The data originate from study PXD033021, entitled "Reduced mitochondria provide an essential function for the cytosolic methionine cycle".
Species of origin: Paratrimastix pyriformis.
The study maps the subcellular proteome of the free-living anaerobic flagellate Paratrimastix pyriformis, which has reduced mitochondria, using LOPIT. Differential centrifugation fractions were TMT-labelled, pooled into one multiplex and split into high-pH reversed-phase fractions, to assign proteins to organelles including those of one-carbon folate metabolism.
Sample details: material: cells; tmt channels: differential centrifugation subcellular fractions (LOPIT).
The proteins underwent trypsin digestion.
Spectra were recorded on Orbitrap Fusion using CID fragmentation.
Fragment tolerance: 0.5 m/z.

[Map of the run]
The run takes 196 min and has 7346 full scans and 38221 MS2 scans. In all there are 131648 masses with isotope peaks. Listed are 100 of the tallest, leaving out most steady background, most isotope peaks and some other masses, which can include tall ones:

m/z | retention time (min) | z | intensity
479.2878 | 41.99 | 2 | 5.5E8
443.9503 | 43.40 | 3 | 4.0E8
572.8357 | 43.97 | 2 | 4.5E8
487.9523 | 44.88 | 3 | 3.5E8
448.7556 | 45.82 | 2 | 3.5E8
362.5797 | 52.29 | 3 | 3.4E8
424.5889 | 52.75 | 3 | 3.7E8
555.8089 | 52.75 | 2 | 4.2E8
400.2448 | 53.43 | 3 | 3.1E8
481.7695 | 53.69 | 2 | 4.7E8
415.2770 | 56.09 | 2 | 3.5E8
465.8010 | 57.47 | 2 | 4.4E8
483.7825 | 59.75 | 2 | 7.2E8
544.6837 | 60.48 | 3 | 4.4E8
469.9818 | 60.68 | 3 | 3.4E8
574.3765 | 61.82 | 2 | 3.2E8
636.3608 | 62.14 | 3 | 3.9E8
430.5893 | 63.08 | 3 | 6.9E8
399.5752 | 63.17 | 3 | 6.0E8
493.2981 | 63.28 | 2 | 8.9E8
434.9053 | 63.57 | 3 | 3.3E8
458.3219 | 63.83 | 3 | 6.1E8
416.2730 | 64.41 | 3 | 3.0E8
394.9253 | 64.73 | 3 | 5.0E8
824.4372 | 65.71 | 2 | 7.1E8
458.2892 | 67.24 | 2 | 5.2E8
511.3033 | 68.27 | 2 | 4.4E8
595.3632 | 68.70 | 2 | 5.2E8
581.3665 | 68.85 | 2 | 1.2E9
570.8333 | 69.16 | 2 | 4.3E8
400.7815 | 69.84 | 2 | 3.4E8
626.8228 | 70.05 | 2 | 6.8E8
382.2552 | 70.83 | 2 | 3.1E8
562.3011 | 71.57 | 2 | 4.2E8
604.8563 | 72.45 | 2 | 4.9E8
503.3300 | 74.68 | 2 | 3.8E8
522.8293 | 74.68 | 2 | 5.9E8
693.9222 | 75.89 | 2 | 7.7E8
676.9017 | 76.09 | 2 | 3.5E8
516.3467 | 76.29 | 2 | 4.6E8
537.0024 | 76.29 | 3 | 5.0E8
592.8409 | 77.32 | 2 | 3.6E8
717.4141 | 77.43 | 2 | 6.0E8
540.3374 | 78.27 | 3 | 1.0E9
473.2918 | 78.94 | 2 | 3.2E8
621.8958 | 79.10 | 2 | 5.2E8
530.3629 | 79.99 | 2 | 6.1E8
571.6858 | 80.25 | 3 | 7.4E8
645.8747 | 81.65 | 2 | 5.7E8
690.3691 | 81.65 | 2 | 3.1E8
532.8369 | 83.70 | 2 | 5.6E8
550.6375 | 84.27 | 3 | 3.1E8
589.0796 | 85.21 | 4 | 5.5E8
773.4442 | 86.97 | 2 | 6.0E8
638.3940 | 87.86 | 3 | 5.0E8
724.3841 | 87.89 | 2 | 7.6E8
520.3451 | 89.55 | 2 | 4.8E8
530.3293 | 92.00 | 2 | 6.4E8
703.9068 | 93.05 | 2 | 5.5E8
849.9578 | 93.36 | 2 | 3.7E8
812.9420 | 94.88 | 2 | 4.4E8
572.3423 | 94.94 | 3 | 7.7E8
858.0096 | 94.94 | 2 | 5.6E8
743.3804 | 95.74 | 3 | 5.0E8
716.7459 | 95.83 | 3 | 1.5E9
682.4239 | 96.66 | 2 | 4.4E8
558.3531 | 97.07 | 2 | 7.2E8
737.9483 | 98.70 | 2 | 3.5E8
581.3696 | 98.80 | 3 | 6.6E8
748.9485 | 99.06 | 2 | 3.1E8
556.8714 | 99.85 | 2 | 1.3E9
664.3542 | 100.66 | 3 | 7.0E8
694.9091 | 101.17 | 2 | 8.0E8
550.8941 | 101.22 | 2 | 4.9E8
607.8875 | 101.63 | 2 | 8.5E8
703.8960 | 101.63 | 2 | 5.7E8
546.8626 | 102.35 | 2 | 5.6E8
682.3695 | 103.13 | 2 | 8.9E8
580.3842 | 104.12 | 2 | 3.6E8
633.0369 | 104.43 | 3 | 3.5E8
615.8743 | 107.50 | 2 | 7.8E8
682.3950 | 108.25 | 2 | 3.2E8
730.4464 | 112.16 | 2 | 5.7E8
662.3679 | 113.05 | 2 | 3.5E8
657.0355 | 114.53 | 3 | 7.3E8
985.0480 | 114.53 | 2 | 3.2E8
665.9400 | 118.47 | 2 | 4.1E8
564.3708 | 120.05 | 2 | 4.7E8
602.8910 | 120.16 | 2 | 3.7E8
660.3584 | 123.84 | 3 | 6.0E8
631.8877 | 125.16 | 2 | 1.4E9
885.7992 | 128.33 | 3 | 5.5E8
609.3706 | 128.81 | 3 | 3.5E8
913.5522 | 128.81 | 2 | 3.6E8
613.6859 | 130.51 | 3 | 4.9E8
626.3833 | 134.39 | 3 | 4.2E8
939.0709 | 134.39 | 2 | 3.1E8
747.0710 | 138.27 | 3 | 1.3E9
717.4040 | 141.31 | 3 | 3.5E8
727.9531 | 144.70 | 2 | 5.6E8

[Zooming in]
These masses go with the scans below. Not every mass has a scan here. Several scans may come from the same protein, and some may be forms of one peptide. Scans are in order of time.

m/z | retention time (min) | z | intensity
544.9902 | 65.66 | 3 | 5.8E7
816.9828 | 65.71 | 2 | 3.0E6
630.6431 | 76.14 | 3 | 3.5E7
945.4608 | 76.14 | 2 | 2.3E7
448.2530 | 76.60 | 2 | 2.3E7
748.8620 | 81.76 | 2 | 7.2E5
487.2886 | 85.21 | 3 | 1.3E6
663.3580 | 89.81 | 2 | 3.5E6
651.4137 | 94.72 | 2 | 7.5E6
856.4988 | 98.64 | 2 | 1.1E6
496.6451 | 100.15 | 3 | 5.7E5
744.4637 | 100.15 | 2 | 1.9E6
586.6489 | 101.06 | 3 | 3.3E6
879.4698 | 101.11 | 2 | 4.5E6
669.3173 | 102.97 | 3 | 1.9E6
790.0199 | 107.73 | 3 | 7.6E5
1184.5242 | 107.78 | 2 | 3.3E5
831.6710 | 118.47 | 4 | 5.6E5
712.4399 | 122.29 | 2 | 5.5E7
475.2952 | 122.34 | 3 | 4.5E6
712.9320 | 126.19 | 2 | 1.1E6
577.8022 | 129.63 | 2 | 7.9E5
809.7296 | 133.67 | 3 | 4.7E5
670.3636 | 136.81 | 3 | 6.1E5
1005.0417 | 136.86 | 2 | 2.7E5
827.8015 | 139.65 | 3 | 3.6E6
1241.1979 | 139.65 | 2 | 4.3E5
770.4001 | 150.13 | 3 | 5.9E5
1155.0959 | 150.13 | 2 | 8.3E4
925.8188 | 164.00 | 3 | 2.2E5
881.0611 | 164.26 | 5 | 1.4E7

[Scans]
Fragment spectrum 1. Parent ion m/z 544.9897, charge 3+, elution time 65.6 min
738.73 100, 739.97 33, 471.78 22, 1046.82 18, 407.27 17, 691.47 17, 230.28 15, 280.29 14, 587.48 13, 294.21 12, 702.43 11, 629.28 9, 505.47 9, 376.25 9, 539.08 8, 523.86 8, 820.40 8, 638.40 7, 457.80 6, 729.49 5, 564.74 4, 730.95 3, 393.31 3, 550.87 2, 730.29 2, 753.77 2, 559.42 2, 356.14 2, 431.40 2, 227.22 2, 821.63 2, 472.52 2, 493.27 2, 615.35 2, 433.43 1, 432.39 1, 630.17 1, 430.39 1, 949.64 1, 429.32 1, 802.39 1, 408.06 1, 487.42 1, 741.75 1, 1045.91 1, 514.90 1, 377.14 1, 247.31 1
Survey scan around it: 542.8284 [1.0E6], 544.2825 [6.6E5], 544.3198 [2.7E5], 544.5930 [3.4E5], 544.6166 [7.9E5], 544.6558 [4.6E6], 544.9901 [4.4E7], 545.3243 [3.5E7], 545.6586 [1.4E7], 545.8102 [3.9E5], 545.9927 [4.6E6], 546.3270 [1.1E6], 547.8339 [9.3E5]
Interpreted peaks:
ion	m/z
y1	376.25
y2	505.47
y3	691.47
y4	820.40
y6	1046.82
y6(2+)	523.86
b1	587.48
b1(2+)	294.21
b3(2+)	407.27
b4(2+)	471.78
b5(2+)	564.74
b6(2+)	629.28
parent-18(3+)	539.08
y1 isotope	377.14
Best match: [TMT6plex]-K[TMT6plex]PEEWEK[TMT6plex]
Chance of being right: 0.99

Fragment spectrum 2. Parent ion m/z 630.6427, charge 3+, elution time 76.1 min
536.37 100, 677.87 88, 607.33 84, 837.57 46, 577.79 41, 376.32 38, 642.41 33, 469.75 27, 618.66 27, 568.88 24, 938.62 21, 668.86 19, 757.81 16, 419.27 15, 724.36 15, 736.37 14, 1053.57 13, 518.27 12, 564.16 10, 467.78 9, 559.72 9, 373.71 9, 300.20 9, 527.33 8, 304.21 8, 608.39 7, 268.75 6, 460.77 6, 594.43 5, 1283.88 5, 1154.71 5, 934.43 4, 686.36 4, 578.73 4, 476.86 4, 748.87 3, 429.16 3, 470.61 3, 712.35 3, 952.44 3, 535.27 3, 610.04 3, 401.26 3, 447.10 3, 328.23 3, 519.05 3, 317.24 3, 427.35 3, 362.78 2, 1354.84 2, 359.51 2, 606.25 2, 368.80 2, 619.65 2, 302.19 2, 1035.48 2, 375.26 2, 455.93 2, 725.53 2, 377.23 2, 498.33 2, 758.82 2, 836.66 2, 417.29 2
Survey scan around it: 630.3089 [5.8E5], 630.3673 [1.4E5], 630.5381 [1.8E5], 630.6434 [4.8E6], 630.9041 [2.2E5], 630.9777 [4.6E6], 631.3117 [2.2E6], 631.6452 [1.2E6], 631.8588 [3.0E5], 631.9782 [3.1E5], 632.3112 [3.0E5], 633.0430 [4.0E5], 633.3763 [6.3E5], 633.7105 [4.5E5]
Interpreted peaks:
ion	m/z
y1	376.32
y2	536.37
y2(2+)	268.75
y3	607.33
y3(2+)	304.21
y4	736.37
y4(2+)	368.80
y6	952.44
y6(2+)	476.86
b2	401.26
b3	564.16
b4	724.36
b6	938.62
b6(2+)	469.75
b8	1154.71
b8(2+)	577.79
b9(2+)	642.41
b10	1354.84
b10(2+)	677.87
b11(2+)	757.81
y6-18(2+)	467.78
b8-18(2+)	568.88
b10-18(2+)	668.86
y5(2+) or b5(2+)	419.27
y5 or b5	837.57
y7 or b7	1053.57
y1 isotope	377.23
y3 isotope	608.39
b4 isotope	725.53
Best match: [TMT6plex]-GNYC[Carbamidomethyl]LTDTEAC[Carbamidomethyl]K[TMT6plex]
Chance of being right: 0.99

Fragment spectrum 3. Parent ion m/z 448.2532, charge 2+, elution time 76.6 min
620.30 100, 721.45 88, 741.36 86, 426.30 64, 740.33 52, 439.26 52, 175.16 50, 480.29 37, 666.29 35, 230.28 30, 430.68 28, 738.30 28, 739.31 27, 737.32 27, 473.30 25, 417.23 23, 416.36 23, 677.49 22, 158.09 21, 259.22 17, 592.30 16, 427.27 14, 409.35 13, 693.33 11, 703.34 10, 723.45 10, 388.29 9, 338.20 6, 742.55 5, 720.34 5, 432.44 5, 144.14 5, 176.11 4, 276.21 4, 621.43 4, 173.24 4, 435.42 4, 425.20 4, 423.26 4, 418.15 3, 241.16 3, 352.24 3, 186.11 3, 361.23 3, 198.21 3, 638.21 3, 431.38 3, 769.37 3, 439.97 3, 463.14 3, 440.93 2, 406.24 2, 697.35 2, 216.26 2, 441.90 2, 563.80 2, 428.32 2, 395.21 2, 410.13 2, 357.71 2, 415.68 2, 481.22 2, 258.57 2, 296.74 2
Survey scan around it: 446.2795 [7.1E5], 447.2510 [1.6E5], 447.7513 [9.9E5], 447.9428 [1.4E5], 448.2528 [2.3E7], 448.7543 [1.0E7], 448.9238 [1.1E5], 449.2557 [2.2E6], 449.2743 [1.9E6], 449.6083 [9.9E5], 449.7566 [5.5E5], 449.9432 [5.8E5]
Interpreted peaks: -
Best match: no confident match

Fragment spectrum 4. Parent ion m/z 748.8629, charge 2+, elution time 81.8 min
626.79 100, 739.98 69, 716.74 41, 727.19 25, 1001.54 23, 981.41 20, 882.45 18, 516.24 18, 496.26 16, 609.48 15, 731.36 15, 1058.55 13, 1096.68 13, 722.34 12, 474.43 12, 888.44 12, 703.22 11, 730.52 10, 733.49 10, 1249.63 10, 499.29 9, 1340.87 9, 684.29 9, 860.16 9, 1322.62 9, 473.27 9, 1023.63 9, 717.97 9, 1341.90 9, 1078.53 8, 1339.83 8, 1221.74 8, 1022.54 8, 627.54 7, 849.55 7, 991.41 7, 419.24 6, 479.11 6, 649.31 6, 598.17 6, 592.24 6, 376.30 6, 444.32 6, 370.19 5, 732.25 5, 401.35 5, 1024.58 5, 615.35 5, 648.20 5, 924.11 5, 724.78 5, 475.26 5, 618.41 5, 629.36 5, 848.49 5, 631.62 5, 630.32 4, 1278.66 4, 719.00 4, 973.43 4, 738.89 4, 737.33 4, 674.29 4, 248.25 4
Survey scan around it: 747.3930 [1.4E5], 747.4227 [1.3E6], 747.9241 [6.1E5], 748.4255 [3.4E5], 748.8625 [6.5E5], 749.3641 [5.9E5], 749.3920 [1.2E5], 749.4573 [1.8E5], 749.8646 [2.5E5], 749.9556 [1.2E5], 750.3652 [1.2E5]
Interpreted peaks:
ion	m/z
y4	496.26
y5	609.48
y6	722.34
y7	882.45
y8	981.41
y9	1096.68
y10(2+)	626.79
y11(2+)	684.29
b3	401.35
b4	516.24
b5	615.35
b7	888.44
b8	1001.54
b9	1058.55
b11	1322.62
y5-17	592.24
y9-18	1078.53
b4-17	499.29
b5-17	598.17
a8	973.43
parent-18(2+)	739.98
Best match: [Acetyl]-SDRDVC[Carbamidomethyl]IIGYTR
Chance of being right: 0.99

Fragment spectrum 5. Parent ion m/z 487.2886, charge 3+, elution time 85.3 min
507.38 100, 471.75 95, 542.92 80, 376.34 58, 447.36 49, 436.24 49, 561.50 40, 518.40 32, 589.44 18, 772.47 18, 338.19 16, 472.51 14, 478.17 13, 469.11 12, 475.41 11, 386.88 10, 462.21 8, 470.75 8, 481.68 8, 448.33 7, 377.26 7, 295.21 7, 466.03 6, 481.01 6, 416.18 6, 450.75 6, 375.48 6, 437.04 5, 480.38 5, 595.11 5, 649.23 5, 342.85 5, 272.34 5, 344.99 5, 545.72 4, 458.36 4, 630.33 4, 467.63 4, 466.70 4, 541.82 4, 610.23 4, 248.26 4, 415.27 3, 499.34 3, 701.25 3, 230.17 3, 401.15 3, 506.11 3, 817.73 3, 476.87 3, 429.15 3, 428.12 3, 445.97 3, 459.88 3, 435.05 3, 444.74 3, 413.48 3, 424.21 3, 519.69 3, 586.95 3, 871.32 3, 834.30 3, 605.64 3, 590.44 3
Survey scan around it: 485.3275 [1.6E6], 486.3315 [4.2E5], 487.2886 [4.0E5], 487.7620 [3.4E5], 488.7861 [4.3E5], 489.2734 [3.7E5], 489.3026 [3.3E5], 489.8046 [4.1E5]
Interpreted peaks: -
Best match: no confident match

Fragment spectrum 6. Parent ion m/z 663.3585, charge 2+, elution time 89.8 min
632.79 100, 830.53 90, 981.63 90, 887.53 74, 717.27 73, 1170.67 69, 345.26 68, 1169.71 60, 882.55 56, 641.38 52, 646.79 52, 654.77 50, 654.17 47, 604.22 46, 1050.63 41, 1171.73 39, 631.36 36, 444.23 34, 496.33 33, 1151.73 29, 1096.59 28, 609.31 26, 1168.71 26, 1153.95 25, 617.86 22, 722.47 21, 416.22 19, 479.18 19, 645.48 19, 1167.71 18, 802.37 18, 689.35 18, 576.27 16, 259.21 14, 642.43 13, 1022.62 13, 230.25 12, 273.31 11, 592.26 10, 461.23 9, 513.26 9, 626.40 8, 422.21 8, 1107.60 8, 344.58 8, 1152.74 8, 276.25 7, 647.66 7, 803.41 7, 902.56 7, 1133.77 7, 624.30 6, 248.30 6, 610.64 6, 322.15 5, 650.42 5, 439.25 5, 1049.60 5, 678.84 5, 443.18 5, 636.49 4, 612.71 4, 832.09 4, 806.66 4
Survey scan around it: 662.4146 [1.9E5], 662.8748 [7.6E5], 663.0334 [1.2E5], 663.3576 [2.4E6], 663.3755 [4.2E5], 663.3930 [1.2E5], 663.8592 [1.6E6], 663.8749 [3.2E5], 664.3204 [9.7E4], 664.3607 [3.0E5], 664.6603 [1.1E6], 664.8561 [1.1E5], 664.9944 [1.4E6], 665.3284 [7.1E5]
Against scan 4, this peptide measures about 171.01 Da lighter. Recurring here: that scan's y4, y5, y6, y7 and y8. Moved by the same mass: scan 4's b4 to 345.26 (b1 here), b5 to 444.23 (b2 here), b8 to 830.53 (b5 here), b9 to 887.53 (b6 here), b11 to 1151.73 (b8 here).
Interpreted peaks:
ion	m/z
y2	276.25
y3	439.25
y4	496.33
y5	609.31
y6	722.47
y7	882.55
y8	981.63
b1	345.26
b2	444.23
b3	604.22
b5	830.53
b6	887.53
b7	1050.63
b8	1151.73
y2-17	259.21
y3-17	422.21
b8-18	1133.77
a2	416.22
a3	576.27
a7	1022.62
parent-18(2+)	654.77
b8 isotope	1152.74
Best match: [TMT6plex]-DVC[Carbamidomethyl]IIGYTR
Chance of being right: 0.99

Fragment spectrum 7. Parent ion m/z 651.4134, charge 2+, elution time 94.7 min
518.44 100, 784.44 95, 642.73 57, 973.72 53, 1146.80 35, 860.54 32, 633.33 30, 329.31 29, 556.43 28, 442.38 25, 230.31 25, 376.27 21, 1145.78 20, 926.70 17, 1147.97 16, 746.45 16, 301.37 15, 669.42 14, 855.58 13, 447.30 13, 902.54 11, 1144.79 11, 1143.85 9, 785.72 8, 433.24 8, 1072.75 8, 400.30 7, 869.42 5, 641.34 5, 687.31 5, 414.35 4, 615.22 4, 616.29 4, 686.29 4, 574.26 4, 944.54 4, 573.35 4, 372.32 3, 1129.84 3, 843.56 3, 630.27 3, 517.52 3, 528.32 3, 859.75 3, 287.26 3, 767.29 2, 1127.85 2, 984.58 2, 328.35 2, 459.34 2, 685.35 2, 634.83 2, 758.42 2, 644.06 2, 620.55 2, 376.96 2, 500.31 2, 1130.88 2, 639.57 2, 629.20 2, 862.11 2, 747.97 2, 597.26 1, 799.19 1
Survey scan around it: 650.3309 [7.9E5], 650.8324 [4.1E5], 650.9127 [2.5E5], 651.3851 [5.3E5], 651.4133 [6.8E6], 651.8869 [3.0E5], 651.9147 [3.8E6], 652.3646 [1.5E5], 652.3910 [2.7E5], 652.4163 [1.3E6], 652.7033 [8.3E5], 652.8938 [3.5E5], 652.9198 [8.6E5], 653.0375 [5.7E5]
Interpreted peaks:
ion	m/z
y1	376.27
y2	447.30
y3	518.44
y4	633.33
y5	746.45
y6	860.54
y7	973.72
b1	329.31
b2	442.38
b3	556.43
b4	669.42
b5	784.44
b6	855.58
b7	926.70
y6-17	843.56
a1	301.37
a2	414.35
a3	528.32
parent-18(2+)	642.73
Best match: [TMT6plex]-VLNLDAAK[TMT6plex]
Chance of being right: 0.99

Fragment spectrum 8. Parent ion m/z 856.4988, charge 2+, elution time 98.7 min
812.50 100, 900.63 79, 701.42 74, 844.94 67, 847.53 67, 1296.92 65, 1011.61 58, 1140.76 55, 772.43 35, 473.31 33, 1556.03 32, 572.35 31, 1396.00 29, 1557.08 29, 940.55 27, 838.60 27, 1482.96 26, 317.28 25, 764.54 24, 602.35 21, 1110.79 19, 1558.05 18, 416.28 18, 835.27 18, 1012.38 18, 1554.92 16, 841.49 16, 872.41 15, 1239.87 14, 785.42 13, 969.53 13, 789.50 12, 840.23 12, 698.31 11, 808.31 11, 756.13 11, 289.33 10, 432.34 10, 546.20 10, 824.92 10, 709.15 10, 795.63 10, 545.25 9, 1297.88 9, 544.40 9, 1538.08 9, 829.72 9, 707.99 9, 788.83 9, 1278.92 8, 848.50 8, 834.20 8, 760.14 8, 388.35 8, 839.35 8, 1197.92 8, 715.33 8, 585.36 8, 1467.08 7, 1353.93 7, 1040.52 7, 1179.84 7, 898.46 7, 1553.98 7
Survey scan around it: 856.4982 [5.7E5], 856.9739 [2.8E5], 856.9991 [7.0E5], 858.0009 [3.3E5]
Interpreted peaks:
ion	m/z
y6	602.35
y7	715.33
y8	812.50
y9	940.55
y10	1011.61
y11	1140.76
y12	1239.87
b1	317.28
b3	473.31
b4	572.35
b5	701.42
b6	772.43
b7	900.63
b9	1110.79
b12	1353.93
y6-17	585.36
b10-18	1179.84
a1	289.33
a2	388.35
a4	544.40
a8	969.53
y4 or b2	416.28
y13 or b11	1296.92
parent-18(2+)	847.53
Best match: [TMT6plex]-SVGVEAQPISVGLAR
Chance of being right: 0.99

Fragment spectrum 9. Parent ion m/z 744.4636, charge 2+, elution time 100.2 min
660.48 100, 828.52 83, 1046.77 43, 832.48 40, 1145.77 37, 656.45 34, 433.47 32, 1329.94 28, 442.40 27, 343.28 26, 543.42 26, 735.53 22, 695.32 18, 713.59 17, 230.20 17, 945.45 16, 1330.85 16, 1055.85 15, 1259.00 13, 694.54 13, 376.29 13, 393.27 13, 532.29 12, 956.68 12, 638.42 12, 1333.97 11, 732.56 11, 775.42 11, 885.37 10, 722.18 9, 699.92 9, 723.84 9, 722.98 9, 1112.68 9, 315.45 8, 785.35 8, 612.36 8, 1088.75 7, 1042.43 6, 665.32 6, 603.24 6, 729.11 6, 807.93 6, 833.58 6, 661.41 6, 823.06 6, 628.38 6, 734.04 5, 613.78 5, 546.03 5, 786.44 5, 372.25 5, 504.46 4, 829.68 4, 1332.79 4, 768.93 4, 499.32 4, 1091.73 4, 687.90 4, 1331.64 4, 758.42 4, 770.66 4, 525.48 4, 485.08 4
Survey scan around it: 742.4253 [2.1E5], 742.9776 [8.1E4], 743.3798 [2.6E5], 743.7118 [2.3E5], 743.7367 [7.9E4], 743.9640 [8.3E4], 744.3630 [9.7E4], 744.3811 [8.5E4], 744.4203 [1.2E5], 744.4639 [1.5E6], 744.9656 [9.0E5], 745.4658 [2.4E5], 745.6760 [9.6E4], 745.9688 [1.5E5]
Interpreted peaks:
ion	m/z
y1	376.29
y2	433.47
y3	532.29
y5	660.48
y6	775.42
y7	832.48
y9	1046.77
y10	1145.77
b1	343.28
b2	442.40
b3	543.42
b4	656.45
b5	713.59
b6	828.52
b8	956.68
b10	1112.68
y6-17	758.42
b3-18	525.48
b4-18	638.42
a1	315.45
parent-18(2+)	735.53
y5 isotope	661.41
b6 isotope	829.68
y7 isotope	833.58
Best match: [TMT6plex]-IVTLGDGAVGK[TMT6plex]
Chance of being right: 0.99

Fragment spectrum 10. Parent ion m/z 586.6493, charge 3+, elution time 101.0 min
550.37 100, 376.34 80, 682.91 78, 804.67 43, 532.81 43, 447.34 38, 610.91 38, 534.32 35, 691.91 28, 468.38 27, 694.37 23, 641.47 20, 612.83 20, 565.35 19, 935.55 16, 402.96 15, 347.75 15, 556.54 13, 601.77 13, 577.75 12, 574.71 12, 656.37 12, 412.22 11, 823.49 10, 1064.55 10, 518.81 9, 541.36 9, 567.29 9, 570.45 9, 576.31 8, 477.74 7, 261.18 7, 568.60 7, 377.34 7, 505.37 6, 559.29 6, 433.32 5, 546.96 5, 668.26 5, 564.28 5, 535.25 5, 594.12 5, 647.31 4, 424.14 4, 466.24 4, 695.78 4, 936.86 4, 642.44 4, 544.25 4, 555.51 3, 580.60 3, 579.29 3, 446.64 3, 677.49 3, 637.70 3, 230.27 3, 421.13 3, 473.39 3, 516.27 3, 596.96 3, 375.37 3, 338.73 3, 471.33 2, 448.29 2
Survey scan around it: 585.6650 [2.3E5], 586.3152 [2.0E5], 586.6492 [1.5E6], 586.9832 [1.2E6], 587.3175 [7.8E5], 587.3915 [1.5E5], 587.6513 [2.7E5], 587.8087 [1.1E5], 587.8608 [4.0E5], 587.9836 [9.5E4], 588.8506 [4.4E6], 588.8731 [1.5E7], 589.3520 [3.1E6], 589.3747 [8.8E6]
Interpreted peaks:
ion	m/z
y1	376.34
y2	447.34
y3	534.32
y4	694.37
y4(2+)	347.75
y5	823.49
y5(2+)	412.22
y6(2+)	477.74
y7(2+)	559.29
b3	471.33
b4	570.45
b5	641.47
b6	804.67
b6(2+)	402.96
b7	935.55
b7(2+)	468.38
b8	1064.55
b8(2+)	532.81
b9(2+)	612.83
b10(2+)	656.37
b11(2+)	691.91
y3-18	516.27
y7-18(2+)	550.37
b10-18(2+)	647.31
b11-18(2+)	682.91
y1 isotope	377.34
y2 isotope	448.29
y3 isotope	535.25
b5 isotope	642.44
Best match: [TMT6plex]-IGAVAYMEC[Carbamidomethyl]SAK[TMT6plex]
Chance of being right: 0.99

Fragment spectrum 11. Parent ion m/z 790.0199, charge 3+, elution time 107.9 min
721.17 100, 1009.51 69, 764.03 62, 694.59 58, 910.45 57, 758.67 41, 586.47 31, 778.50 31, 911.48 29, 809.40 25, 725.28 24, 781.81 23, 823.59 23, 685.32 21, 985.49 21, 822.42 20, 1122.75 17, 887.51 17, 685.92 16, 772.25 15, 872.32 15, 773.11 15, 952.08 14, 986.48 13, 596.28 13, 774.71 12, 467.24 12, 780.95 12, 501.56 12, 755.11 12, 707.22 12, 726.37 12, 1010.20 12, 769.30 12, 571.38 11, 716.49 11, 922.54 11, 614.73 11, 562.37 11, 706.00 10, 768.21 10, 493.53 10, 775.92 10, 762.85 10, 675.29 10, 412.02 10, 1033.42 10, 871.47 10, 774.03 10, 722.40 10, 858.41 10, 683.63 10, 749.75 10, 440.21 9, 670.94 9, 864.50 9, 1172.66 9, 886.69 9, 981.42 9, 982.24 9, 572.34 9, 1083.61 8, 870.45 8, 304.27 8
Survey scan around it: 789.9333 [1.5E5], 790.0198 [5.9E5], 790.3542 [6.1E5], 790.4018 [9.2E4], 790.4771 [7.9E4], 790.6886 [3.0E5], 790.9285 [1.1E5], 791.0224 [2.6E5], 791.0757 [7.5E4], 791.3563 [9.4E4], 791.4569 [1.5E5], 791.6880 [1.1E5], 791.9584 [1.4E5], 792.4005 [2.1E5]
Interpreted peaks:
ion	m/z
y2	304.27
y3	467.24
y4	596.28
y5	725.28
y7	910.45
y8	981.42
b3	562.37
b4	675.29
b5	822.42
b6	985.49
b7(2+)	586.47
b9(2+)	694.59
b11(2+)	758.67
b15(2+)	1033.42
b10-18(2+)	721.17
y5 isotope	726.37
y7 isotope	911.48
b6 isotope	986.48
Best match: [TMT6plex]-SMNIM[Oxidation]YWDTAGQEEYER
Chance of being right: 0.85
Next best: another sequence or form [0.15]

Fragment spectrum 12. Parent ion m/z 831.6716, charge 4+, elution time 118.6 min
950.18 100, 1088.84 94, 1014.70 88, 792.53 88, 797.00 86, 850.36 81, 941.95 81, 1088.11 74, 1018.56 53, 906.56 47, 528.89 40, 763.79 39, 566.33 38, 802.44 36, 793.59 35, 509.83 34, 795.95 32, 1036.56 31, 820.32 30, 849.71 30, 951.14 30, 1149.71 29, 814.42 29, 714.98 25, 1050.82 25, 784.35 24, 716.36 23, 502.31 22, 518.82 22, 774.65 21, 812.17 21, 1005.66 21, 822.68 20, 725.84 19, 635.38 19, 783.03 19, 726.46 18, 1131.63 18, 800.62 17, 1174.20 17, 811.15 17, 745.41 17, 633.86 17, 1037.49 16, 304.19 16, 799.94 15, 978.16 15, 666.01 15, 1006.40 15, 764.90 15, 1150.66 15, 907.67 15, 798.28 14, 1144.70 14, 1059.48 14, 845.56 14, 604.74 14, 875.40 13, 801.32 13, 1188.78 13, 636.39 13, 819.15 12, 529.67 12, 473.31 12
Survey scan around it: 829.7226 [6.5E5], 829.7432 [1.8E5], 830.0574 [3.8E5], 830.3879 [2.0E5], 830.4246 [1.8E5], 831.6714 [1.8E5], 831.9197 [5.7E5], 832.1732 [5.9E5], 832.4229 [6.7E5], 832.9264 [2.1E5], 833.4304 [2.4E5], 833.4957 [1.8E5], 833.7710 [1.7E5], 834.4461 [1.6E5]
Interpreted peaks:
ion	m/z
y2	304.19
y4	502.31
y8(2+)	635.38
y12(2+)	850.36
y13(2+)	906.56
y14(2+)	950.18
y14(3+)	633.86
y15(2+)	1014.70
y16(2+)	1088.11
y17(2+)	1144.70
b2	473.31
b5	802.44
b7	1036.56
b8	1149.71
b23(3+)	1050.82
b5-18	784.35
b7-18	1018.56
b8-18	1131.63
y17(3+) or y10(2+)	763.79
y18(3+) or y11(2+)	792.53
b7 isotope	1037.49
b8 isotope	1150.66
Best match: [TMT6plex]-QDIESFSIFESIDGQEHC[Carbamidomethyl]LK[TMT6plex]PTER
Chance of being right: 0.99

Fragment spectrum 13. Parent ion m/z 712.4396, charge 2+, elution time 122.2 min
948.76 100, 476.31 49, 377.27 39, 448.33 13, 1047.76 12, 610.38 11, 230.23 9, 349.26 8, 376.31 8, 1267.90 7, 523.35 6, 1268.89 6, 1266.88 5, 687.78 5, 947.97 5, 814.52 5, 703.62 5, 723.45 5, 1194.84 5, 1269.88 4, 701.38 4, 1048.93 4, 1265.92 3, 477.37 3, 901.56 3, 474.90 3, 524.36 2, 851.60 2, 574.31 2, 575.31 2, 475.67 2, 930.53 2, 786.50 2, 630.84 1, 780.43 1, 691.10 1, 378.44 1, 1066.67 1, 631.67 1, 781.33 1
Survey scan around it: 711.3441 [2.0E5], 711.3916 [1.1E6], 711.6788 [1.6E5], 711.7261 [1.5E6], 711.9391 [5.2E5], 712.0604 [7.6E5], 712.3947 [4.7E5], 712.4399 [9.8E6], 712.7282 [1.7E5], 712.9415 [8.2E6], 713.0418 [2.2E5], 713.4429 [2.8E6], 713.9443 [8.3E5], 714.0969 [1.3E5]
Interpreted peaks:
ion	m/z
y1	376.31
y2	523.35
y3	610.38
y4	723.45
y5	851.60
y6	948.76
y6(2+)	474.90
y7	1047.76
b1	377.27
b2	476.31
b4	701.38
b5	814.52
b6	901.56
y6-18	930.53
a1	349.26
a2	448.33
parent-18(2+)	703.62
b1 isotope	378.44
b2 isotope	477.37
y7 isotope	1048.93
Best match: [TMT6plex]-FVPQLSFK[TMT6plex]
Chance of being right: 0.99

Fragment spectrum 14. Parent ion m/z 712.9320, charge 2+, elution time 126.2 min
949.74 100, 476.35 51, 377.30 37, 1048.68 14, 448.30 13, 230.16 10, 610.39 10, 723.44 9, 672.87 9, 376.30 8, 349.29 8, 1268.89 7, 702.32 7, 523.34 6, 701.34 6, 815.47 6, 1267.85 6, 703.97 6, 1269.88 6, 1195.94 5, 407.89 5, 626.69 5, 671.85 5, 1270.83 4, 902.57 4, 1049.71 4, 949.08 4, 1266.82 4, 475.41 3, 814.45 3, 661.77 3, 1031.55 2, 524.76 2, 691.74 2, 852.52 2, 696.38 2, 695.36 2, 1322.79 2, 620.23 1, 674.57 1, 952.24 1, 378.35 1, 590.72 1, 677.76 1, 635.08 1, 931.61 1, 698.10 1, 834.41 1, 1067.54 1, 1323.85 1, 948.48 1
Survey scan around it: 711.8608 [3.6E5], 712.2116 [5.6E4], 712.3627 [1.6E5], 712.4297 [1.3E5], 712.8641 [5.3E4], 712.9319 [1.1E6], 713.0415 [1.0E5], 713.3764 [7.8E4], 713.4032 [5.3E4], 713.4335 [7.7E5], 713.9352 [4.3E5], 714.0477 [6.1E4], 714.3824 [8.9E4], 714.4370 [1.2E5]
Against scan 13, this peptide measures about 0.98 Da heavier. Shared peaks include scan 13's b1, b2, y1, y2, y3 and y4.
Interpreted peaks:
ion	m/z
y1	376.30
y2	523.34
y3	610.39
y4	723.44
y5	852.52
y6	949.74
y6(2+)	475.41
y7	1048.68
y7(2+)	524.76
b1	377.30
b2	476.35
b4	702.32
b5	815.47
b6	902.57
y6-18	931.61
a1	349.29
a2	448.30
parent-18(2+)	703.97
b1 isotope	378.35
Best match: [TMT6plex]-FVPQ[Deamidated]LSFK[TMT6plex]
Chance of being right: 0.99

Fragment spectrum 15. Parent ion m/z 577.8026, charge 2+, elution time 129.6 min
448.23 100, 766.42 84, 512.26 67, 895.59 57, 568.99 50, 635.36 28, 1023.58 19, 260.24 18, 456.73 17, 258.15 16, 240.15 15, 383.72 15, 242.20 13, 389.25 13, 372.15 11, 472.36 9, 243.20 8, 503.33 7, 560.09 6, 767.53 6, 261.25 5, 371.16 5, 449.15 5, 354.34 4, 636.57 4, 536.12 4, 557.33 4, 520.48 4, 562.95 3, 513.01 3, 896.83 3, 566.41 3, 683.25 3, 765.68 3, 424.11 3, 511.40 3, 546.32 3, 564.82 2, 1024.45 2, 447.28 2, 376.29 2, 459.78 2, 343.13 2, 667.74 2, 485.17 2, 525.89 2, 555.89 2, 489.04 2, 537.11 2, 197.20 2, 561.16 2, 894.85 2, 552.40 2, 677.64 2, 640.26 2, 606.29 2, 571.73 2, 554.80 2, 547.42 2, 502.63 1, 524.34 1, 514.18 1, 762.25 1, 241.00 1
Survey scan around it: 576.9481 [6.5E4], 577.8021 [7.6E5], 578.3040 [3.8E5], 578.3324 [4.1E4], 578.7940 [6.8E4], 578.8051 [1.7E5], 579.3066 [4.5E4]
Interpreted peaks:
ion	m/z
y2	260.24
y3	389.25
b2	472.36
b3	635.36
b4	766.42
b5	895.59
b6	1023.58
y2-18	242.20
y3-18	371.16
y3-17	372.15
y4-17	503.33
parent-18(2+)	568.99
b4 isotope	767.53
b6 isotope	1024.45
Best match: [TMT6plex]-LEYMEQL
Chance of being right: 0.99

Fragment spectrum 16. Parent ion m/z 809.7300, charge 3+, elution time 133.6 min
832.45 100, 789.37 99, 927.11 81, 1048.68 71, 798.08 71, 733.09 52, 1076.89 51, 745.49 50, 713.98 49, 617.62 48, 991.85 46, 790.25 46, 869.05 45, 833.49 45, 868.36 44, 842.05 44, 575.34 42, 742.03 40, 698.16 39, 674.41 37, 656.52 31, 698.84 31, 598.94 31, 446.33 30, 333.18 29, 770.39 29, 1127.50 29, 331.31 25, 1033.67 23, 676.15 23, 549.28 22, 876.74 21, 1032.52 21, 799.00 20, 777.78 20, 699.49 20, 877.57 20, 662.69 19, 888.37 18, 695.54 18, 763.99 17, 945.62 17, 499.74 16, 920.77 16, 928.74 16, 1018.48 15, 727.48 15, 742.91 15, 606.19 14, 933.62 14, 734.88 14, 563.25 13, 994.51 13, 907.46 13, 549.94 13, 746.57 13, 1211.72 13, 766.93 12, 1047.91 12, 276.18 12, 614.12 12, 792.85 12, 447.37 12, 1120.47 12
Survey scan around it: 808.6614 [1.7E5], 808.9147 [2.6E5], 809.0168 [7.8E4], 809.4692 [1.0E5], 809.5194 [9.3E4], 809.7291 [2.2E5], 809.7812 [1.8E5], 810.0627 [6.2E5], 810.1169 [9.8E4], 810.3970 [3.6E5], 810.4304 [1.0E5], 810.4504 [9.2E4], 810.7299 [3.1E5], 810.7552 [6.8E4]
Interpreted peaks:
ion	m/z
y2	276.18
y3	333.18
y4	446.33
y5	575.34
y6	674.41
y7	745.49
y8	832.45
y9	945.62
y10	1032.52
b1	331.31
b6	907.46
b7	994.51
b10(2+)	662.69
b11(2+)	698.16
b12(2+)	742.03
b14(2+)	842.05
b16(2+)	927.11
b17(2+)	991.85
b18(2+)	1047.91
b19(2+)	1076.89
y7-18	727.48
b12-18(2+)	733.09
b13-18(2+)	789.37
y4 isotope	447.37
y7 isotope	746.57
y8 isotope	833.49
Best match: [TMT6plex]-TPMGC[Carbamidomethyl]MSGC[Carbamidomethyl]LASLSAVELGTR
Chance of being right: 0.99

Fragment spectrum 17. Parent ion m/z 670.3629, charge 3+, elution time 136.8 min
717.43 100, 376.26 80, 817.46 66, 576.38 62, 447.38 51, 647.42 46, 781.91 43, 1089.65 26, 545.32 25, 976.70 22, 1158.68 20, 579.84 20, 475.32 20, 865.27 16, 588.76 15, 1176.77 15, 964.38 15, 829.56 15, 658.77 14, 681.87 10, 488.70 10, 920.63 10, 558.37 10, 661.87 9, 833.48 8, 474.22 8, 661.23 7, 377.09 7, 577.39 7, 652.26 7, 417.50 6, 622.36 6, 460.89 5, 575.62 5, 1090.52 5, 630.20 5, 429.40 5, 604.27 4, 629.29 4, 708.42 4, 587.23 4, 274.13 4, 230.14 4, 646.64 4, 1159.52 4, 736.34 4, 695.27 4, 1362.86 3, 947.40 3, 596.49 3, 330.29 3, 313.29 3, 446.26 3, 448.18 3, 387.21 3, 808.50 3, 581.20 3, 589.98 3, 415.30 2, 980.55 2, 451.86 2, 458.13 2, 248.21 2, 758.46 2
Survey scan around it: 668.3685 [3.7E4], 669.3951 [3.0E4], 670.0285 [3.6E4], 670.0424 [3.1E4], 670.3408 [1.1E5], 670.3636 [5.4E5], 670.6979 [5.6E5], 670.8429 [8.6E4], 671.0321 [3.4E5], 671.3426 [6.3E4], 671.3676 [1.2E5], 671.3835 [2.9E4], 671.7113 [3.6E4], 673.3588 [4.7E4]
Interpreted peaks:
ion	m/z
y1	376.26
y2	447.38
y3	576.38
y4	647.42
y5	833.48
y5(2+)	417.50
y6	920.63
y6(2+)	460.89
b5	758.46
b6	829.56
b7	976.70
b7(2+)	488.70
b8	1089.65
b8(2+)	545.32
b9	1176.77
b9(2+)	588.76
b10	1362.86
b10(2+)	681.87
b11(2+)	717.43
b12(2+)	781.91
b13(2+)	817.46
y2-18	429.40
y3-18	558.37
b9-18	1158.68
b9-18(2+)	579.84
b11-18(2+)	708.42
b13-18(2+)	808.50
y1 isotope	377.09
y2 isotope	448.18
y3 isotope	577.39
b8 isotope	1090.52
b9-18 isotope	1159.52
Best match: [TMT6plex]-LGDQDAFISWAEAK[TMT6plex]
Chance of being right: 0.99

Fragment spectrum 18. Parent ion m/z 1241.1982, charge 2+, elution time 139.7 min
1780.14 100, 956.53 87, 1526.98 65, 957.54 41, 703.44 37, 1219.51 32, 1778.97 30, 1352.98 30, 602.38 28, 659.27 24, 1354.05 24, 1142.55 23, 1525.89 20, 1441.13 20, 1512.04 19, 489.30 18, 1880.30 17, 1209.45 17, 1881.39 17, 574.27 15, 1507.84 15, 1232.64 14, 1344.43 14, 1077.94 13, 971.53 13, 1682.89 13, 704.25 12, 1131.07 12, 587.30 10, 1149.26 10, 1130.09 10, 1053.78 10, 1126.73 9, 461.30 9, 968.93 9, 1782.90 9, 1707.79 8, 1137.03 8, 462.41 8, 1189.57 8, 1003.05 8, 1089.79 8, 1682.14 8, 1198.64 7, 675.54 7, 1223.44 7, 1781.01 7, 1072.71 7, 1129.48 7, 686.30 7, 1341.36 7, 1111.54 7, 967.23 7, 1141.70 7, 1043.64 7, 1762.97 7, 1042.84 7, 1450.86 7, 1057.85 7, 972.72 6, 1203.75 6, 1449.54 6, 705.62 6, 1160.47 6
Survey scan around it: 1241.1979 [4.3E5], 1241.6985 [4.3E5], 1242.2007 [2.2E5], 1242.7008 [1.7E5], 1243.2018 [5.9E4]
Interpreted peaks:
ion	m/z
y5	587.30
y10	956.53
y12	1142.55
y14	1352.98
y19	1778.97
b3	489.30
b4	602.38
b5	703.44
b8	971.53
b10	1129.48
b14	1525.89
b10-18	1111.54
b14-18	1507.84
b17-17	1707.79
a3	461.30
a5	675.54
a11	1198.64
b5 isotope	704.25
y10 isotope	957.54
b8 isotope	972.72
y14 isotope	1354.05
Best match: [TMT6plex]-TGTITPGNASPIADGAAAVLLVSR
Chance of being right: 0.90

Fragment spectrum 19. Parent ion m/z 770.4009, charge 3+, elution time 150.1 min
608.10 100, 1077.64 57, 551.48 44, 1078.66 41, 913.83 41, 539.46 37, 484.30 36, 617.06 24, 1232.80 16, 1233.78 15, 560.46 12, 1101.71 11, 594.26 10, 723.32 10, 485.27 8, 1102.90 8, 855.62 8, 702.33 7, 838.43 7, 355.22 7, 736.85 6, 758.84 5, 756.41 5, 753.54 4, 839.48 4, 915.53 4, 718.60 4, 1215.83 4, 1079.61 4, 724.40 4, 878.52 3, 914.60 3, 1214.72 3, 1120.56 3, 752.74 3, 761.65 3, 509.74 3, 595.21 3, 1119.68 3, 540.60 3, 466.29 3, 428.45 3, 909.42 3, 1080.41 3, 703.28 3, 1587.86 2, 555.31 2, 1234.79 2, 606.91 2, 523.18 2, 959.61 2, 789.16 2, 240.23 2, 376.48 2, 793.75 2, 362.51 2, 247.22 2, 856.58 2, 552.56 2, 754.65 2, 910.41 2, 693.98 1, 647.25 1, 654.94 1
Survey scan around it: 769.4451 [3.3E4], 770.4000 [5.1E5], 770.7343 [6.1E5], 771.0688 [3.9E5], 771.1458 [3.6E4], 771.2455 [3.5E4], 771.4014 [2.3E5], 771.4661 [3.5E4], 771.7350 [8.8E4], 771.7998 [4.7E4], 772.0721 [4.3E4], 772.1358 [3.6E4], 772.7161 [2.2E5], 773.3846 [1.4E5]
Interpreted peaks:
ion	m/z
y4	484.30
y5	555.31
y7	723.32
y8	838.43
y9	909.42
y11	1077.64
y11(2+)	539.46
b4	756.41
b5	855.62
b7	1119.68
b7(2+)	560.46
b8	1232.80
b8(2+)	617.06
b15(2+)	913.83
y4-18	466.29
b7-18	1101.71
b8-18	1214.72
y4 isotope	485.27
y7 isotope	724.40
y8 isotope	839.48
b5 isotope	856.58
y9 isotope	910.41
y11 isotope	1078.66
b7-18 isotope	1102.90
b8 isotope	1233.78
Best match: [TMT6plex]-FMTFVYTIPAADPAAPPDR
Chance of being right: 0.99

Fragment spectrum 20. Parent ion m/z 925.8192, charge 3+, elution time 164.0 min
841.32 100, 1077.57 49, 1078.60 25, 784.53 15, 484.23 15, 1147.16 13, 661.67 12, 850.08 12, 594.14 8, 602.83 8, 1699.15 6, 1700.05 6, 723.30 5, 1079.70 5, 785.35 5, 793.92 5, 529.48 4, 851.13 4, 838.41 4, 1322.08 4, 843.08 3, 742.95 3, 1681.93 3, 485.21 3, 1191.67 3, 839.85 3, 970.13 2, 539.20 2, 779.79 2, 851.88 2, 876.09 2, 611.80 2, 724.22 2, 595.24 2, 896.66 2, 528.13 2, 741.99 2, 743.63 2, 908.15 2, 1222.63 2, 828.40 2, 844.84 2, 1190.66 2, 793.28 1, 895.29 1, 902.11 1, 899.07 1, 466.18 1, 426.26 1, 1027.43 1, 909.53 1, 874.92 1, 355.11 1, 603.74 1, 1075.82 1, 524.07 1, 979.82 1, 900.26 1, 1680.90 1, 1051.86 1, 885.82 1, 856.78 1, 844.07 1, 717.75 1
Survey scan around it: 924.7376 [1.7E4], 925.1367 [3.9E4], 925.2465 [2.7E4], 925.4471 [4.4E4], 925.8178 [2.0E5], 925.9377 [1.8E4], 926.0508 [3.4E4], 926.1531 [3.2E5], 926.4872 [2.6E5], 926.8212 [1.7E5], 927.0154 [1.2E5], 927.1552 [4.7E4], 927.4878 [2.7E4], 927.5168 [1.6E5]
Against scan 19, this peptide measures about 466.25 Da heavier. Recurring here: scan 19's y4, y7, y8, y11 and y11(2+). Moved by the same mass, divided by the ion's charge: that scan's b8 to 1699.15 (b13 here), b8(2+) to 850.08 (b13(2+) here).
Interpreted peaks:
ion	m/z
y4	484.23
y7	723.30
y8	838.41
y11	1077.57
y11(2+)	539.20
y12	1190.66
b10(2+)	661.67
b13	1699.15
b13(2+)	850.08
b12-18(2+)	784.53
b13-17	1681.93
b13-18(2+)	841.32
y4 isotope	485.21
y7 isotope	724.22
y11 isotope	1078.60
b13 isotope	1700.05
Best match: [TMT6plex]-AINPAFMTFVYTIPAADPAAPPDR
Chance of being right: 0.90

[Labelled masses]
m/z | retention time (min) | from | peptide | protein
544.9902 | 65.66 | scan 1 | [TMT6plex]-K[TMT6plex]PEEWEK[TMT6plex] | FERM domain-containing protein (A0ABQ8UT07)
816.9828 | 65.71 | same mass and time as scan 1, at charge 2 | [TMT6plex]-K[TMT6plex]PEEWEK[TMT6plex] | FERM domain-containing protein (A0ABQ8UT07)
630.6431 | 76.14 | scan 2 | [TMT6plex]-GNYC[Carbamidomethyl]LTDTEAC[Carbamidomethyl]K[TMT6plex] | FERM domain-containing protein (A0ABQ8UT07)
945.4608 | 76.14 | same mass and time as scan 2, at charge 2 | [TMT6plex]-GNYC[Carbamidomethyl]LTDTEAC[Carbamidomethyl]K[TMT6plex] | FERM domain-containing protein (A0ABQ8UT07)
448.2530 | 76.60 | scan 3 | unassigned | -
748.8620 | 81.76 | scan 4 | [Acetyl]-SDRDVC[Carbamidomethyl]IIGYTR | acetyl-CoA C-acetyltransferase (A0ABQ8U685)
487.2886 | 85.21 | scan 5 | unassigned | -
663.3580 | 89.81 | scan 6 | [TMT6plex]-DVC[Carbamidomethyl]IIGYTR | acetyl-CoA C-acetyltransferase (A0ABQ8U685)
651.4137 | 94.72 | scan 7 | [TMT6plex]-VLNLDAAK[TMT6plex] | acetyl-CoA C-acetyltransferase (A0ABQ8U685)
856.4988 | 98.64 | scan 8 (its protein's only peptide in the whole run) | [TMT6plex]-SVGVEAQPISVGLAR | SAM-dependent methyltransferase (A0ABQ8UMB4) (rests on one peptide)
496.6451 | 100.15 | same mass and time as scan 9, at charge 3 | [TMT6plex]-IVTLGDGAVGK[TMT6plex] | Ras-related small GTPase (A0ABQ8UCN6)
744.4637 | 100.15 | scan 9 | [TMT6plex]-IVTLGDGAVGK[TMT6plex] | Ras-related small GTPase (A0ABQ8UCN6)
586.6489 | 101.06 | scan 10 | [TMT6plex]-IGAVAYMEC[Carbamidomethyl]SAK[TMT6plex] | Ras-related small GTPase (A0ABQ8UCN6)
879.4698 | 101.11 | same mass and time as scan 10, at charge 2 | [TMT6plex]-IGAVAYMEC[Carbamidomethyl]SAK[TMT6plex] | Ras-related small GTPase (A0ABQ8UCN6)
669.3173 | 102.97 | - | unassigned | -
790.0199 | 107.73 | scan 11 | [TMT6plex]-SMNIM[Oxidation]YWDTAGQEEYER | Ras-related small GTPase (A0ABQ8UCN6)
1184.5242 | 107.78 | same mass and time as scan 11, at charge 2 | [TMT6plex]-SMNIM[Oxidation]YWDTAGQEEYER | Ras-related small GTPase (A0ABQ8UCN6)
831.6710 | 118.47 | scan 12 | [TMT6plex]-QDIESFSIFESIDGQEHC[Carbamidomethyl]LK[TMT6plex]PTER | FERM domain-containing protein (A0ABQ8UT07)
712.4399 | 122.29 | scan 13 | [TMT6plex]-FVPQLSFK[TMT6plex] | FERM domain-containing protein (A0ABQ8UT07)
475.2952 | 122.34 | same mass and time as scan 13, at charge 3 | [TMT6plex]-FVPQLSFK[TMT6plex] | FERM domain-containing protein (A0ABQ8UT07)
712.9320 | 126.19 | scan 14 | [TMT6plex]-FVPQ[Deamidated]LSFK[TMT6plex] | FERM domain-containing protein (A0ABQ8UT07)
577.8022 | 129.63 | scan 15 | [TMT6plex]-LEYMEQL | FERM domain-containing protein (A0ABQ8UT07)
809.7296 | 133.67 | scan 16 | [TMT6plex]-TPMGC[Carbamidomethyl]MSGC[Carbamidomethyl]LASLSAVELGTR | acetyl-CoA C-acetyltransferase (A0ABQ8U685)
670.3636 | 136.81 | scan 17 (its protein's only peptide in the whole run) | [TMT6plex]-LGDQDAFISWAEAK[TMT6plex] | MmpL efflux pump (A0ABQ8UPD5) (rests on one peptide)
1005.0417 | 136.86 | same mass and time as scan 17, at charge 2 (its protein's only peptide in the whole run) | [TMT6plex]-LGDQDAFISWAEAK[TMT6plex] | MmpL efflux pump (A0ABQ8UPD5) (rests on one peptide)
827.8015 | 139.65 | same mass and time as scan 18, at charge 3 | [TMT6plex]-TGTITPGNASPIADGAAAVLLVSR | acetyl-CoA C-acetyltransferase (A0ABQ8U685)
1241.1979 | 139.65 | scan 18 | [TMT6plex]-TGTITPGNASPIADGAAAVLLVSR | acetyl-CoA C-acetyltransferase (A0ABQ8U685)
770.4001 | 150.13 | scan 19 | [TMT6plex]-FMTFVYTIPAADPAAPPDR | FERM domain-containing protein (A0ABQ8UT07)
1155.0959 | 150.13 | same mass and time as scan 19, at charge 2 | [TMT6plex]-FMTFVYTIPAADPAAPPDR | FERM domain-containing protein (A0ABQ8UT07)
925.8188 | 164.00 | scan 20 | [TMT6plex]-AINPAFMTFVYTIPAADPAAPPDR | FERM domain-containing protein (A0ABQ8UT07)
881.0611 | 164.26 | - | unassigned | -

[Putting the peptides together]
- Scans 1, 2, 12, 13, 14, 15, 19 and 20: 7 peptides of FERM domain-containing protein (PAPYR_3103, A0ABQ8UT07). These scans cover residues 39-62, 103-114, 146-153, 156-162, 188-194 and 260-283 of its 352 residues.
- Scans 4, 6, 7, 16 and 18: 5 peptides of acetyl-CoA C-acetyltransferase (PAPYR_10367, A0ABQ8U685). These scans cover residues 2-34, 239-262 and 330-337 of its 393 residues.
- Scans 9, 10 and 11: 3 peptides of Ras-related small GTPase (PAPYR_9381, A0ABQ8UCN6). These scans cover residues 9-19, 53-69 and 141-152 of its 223 residues.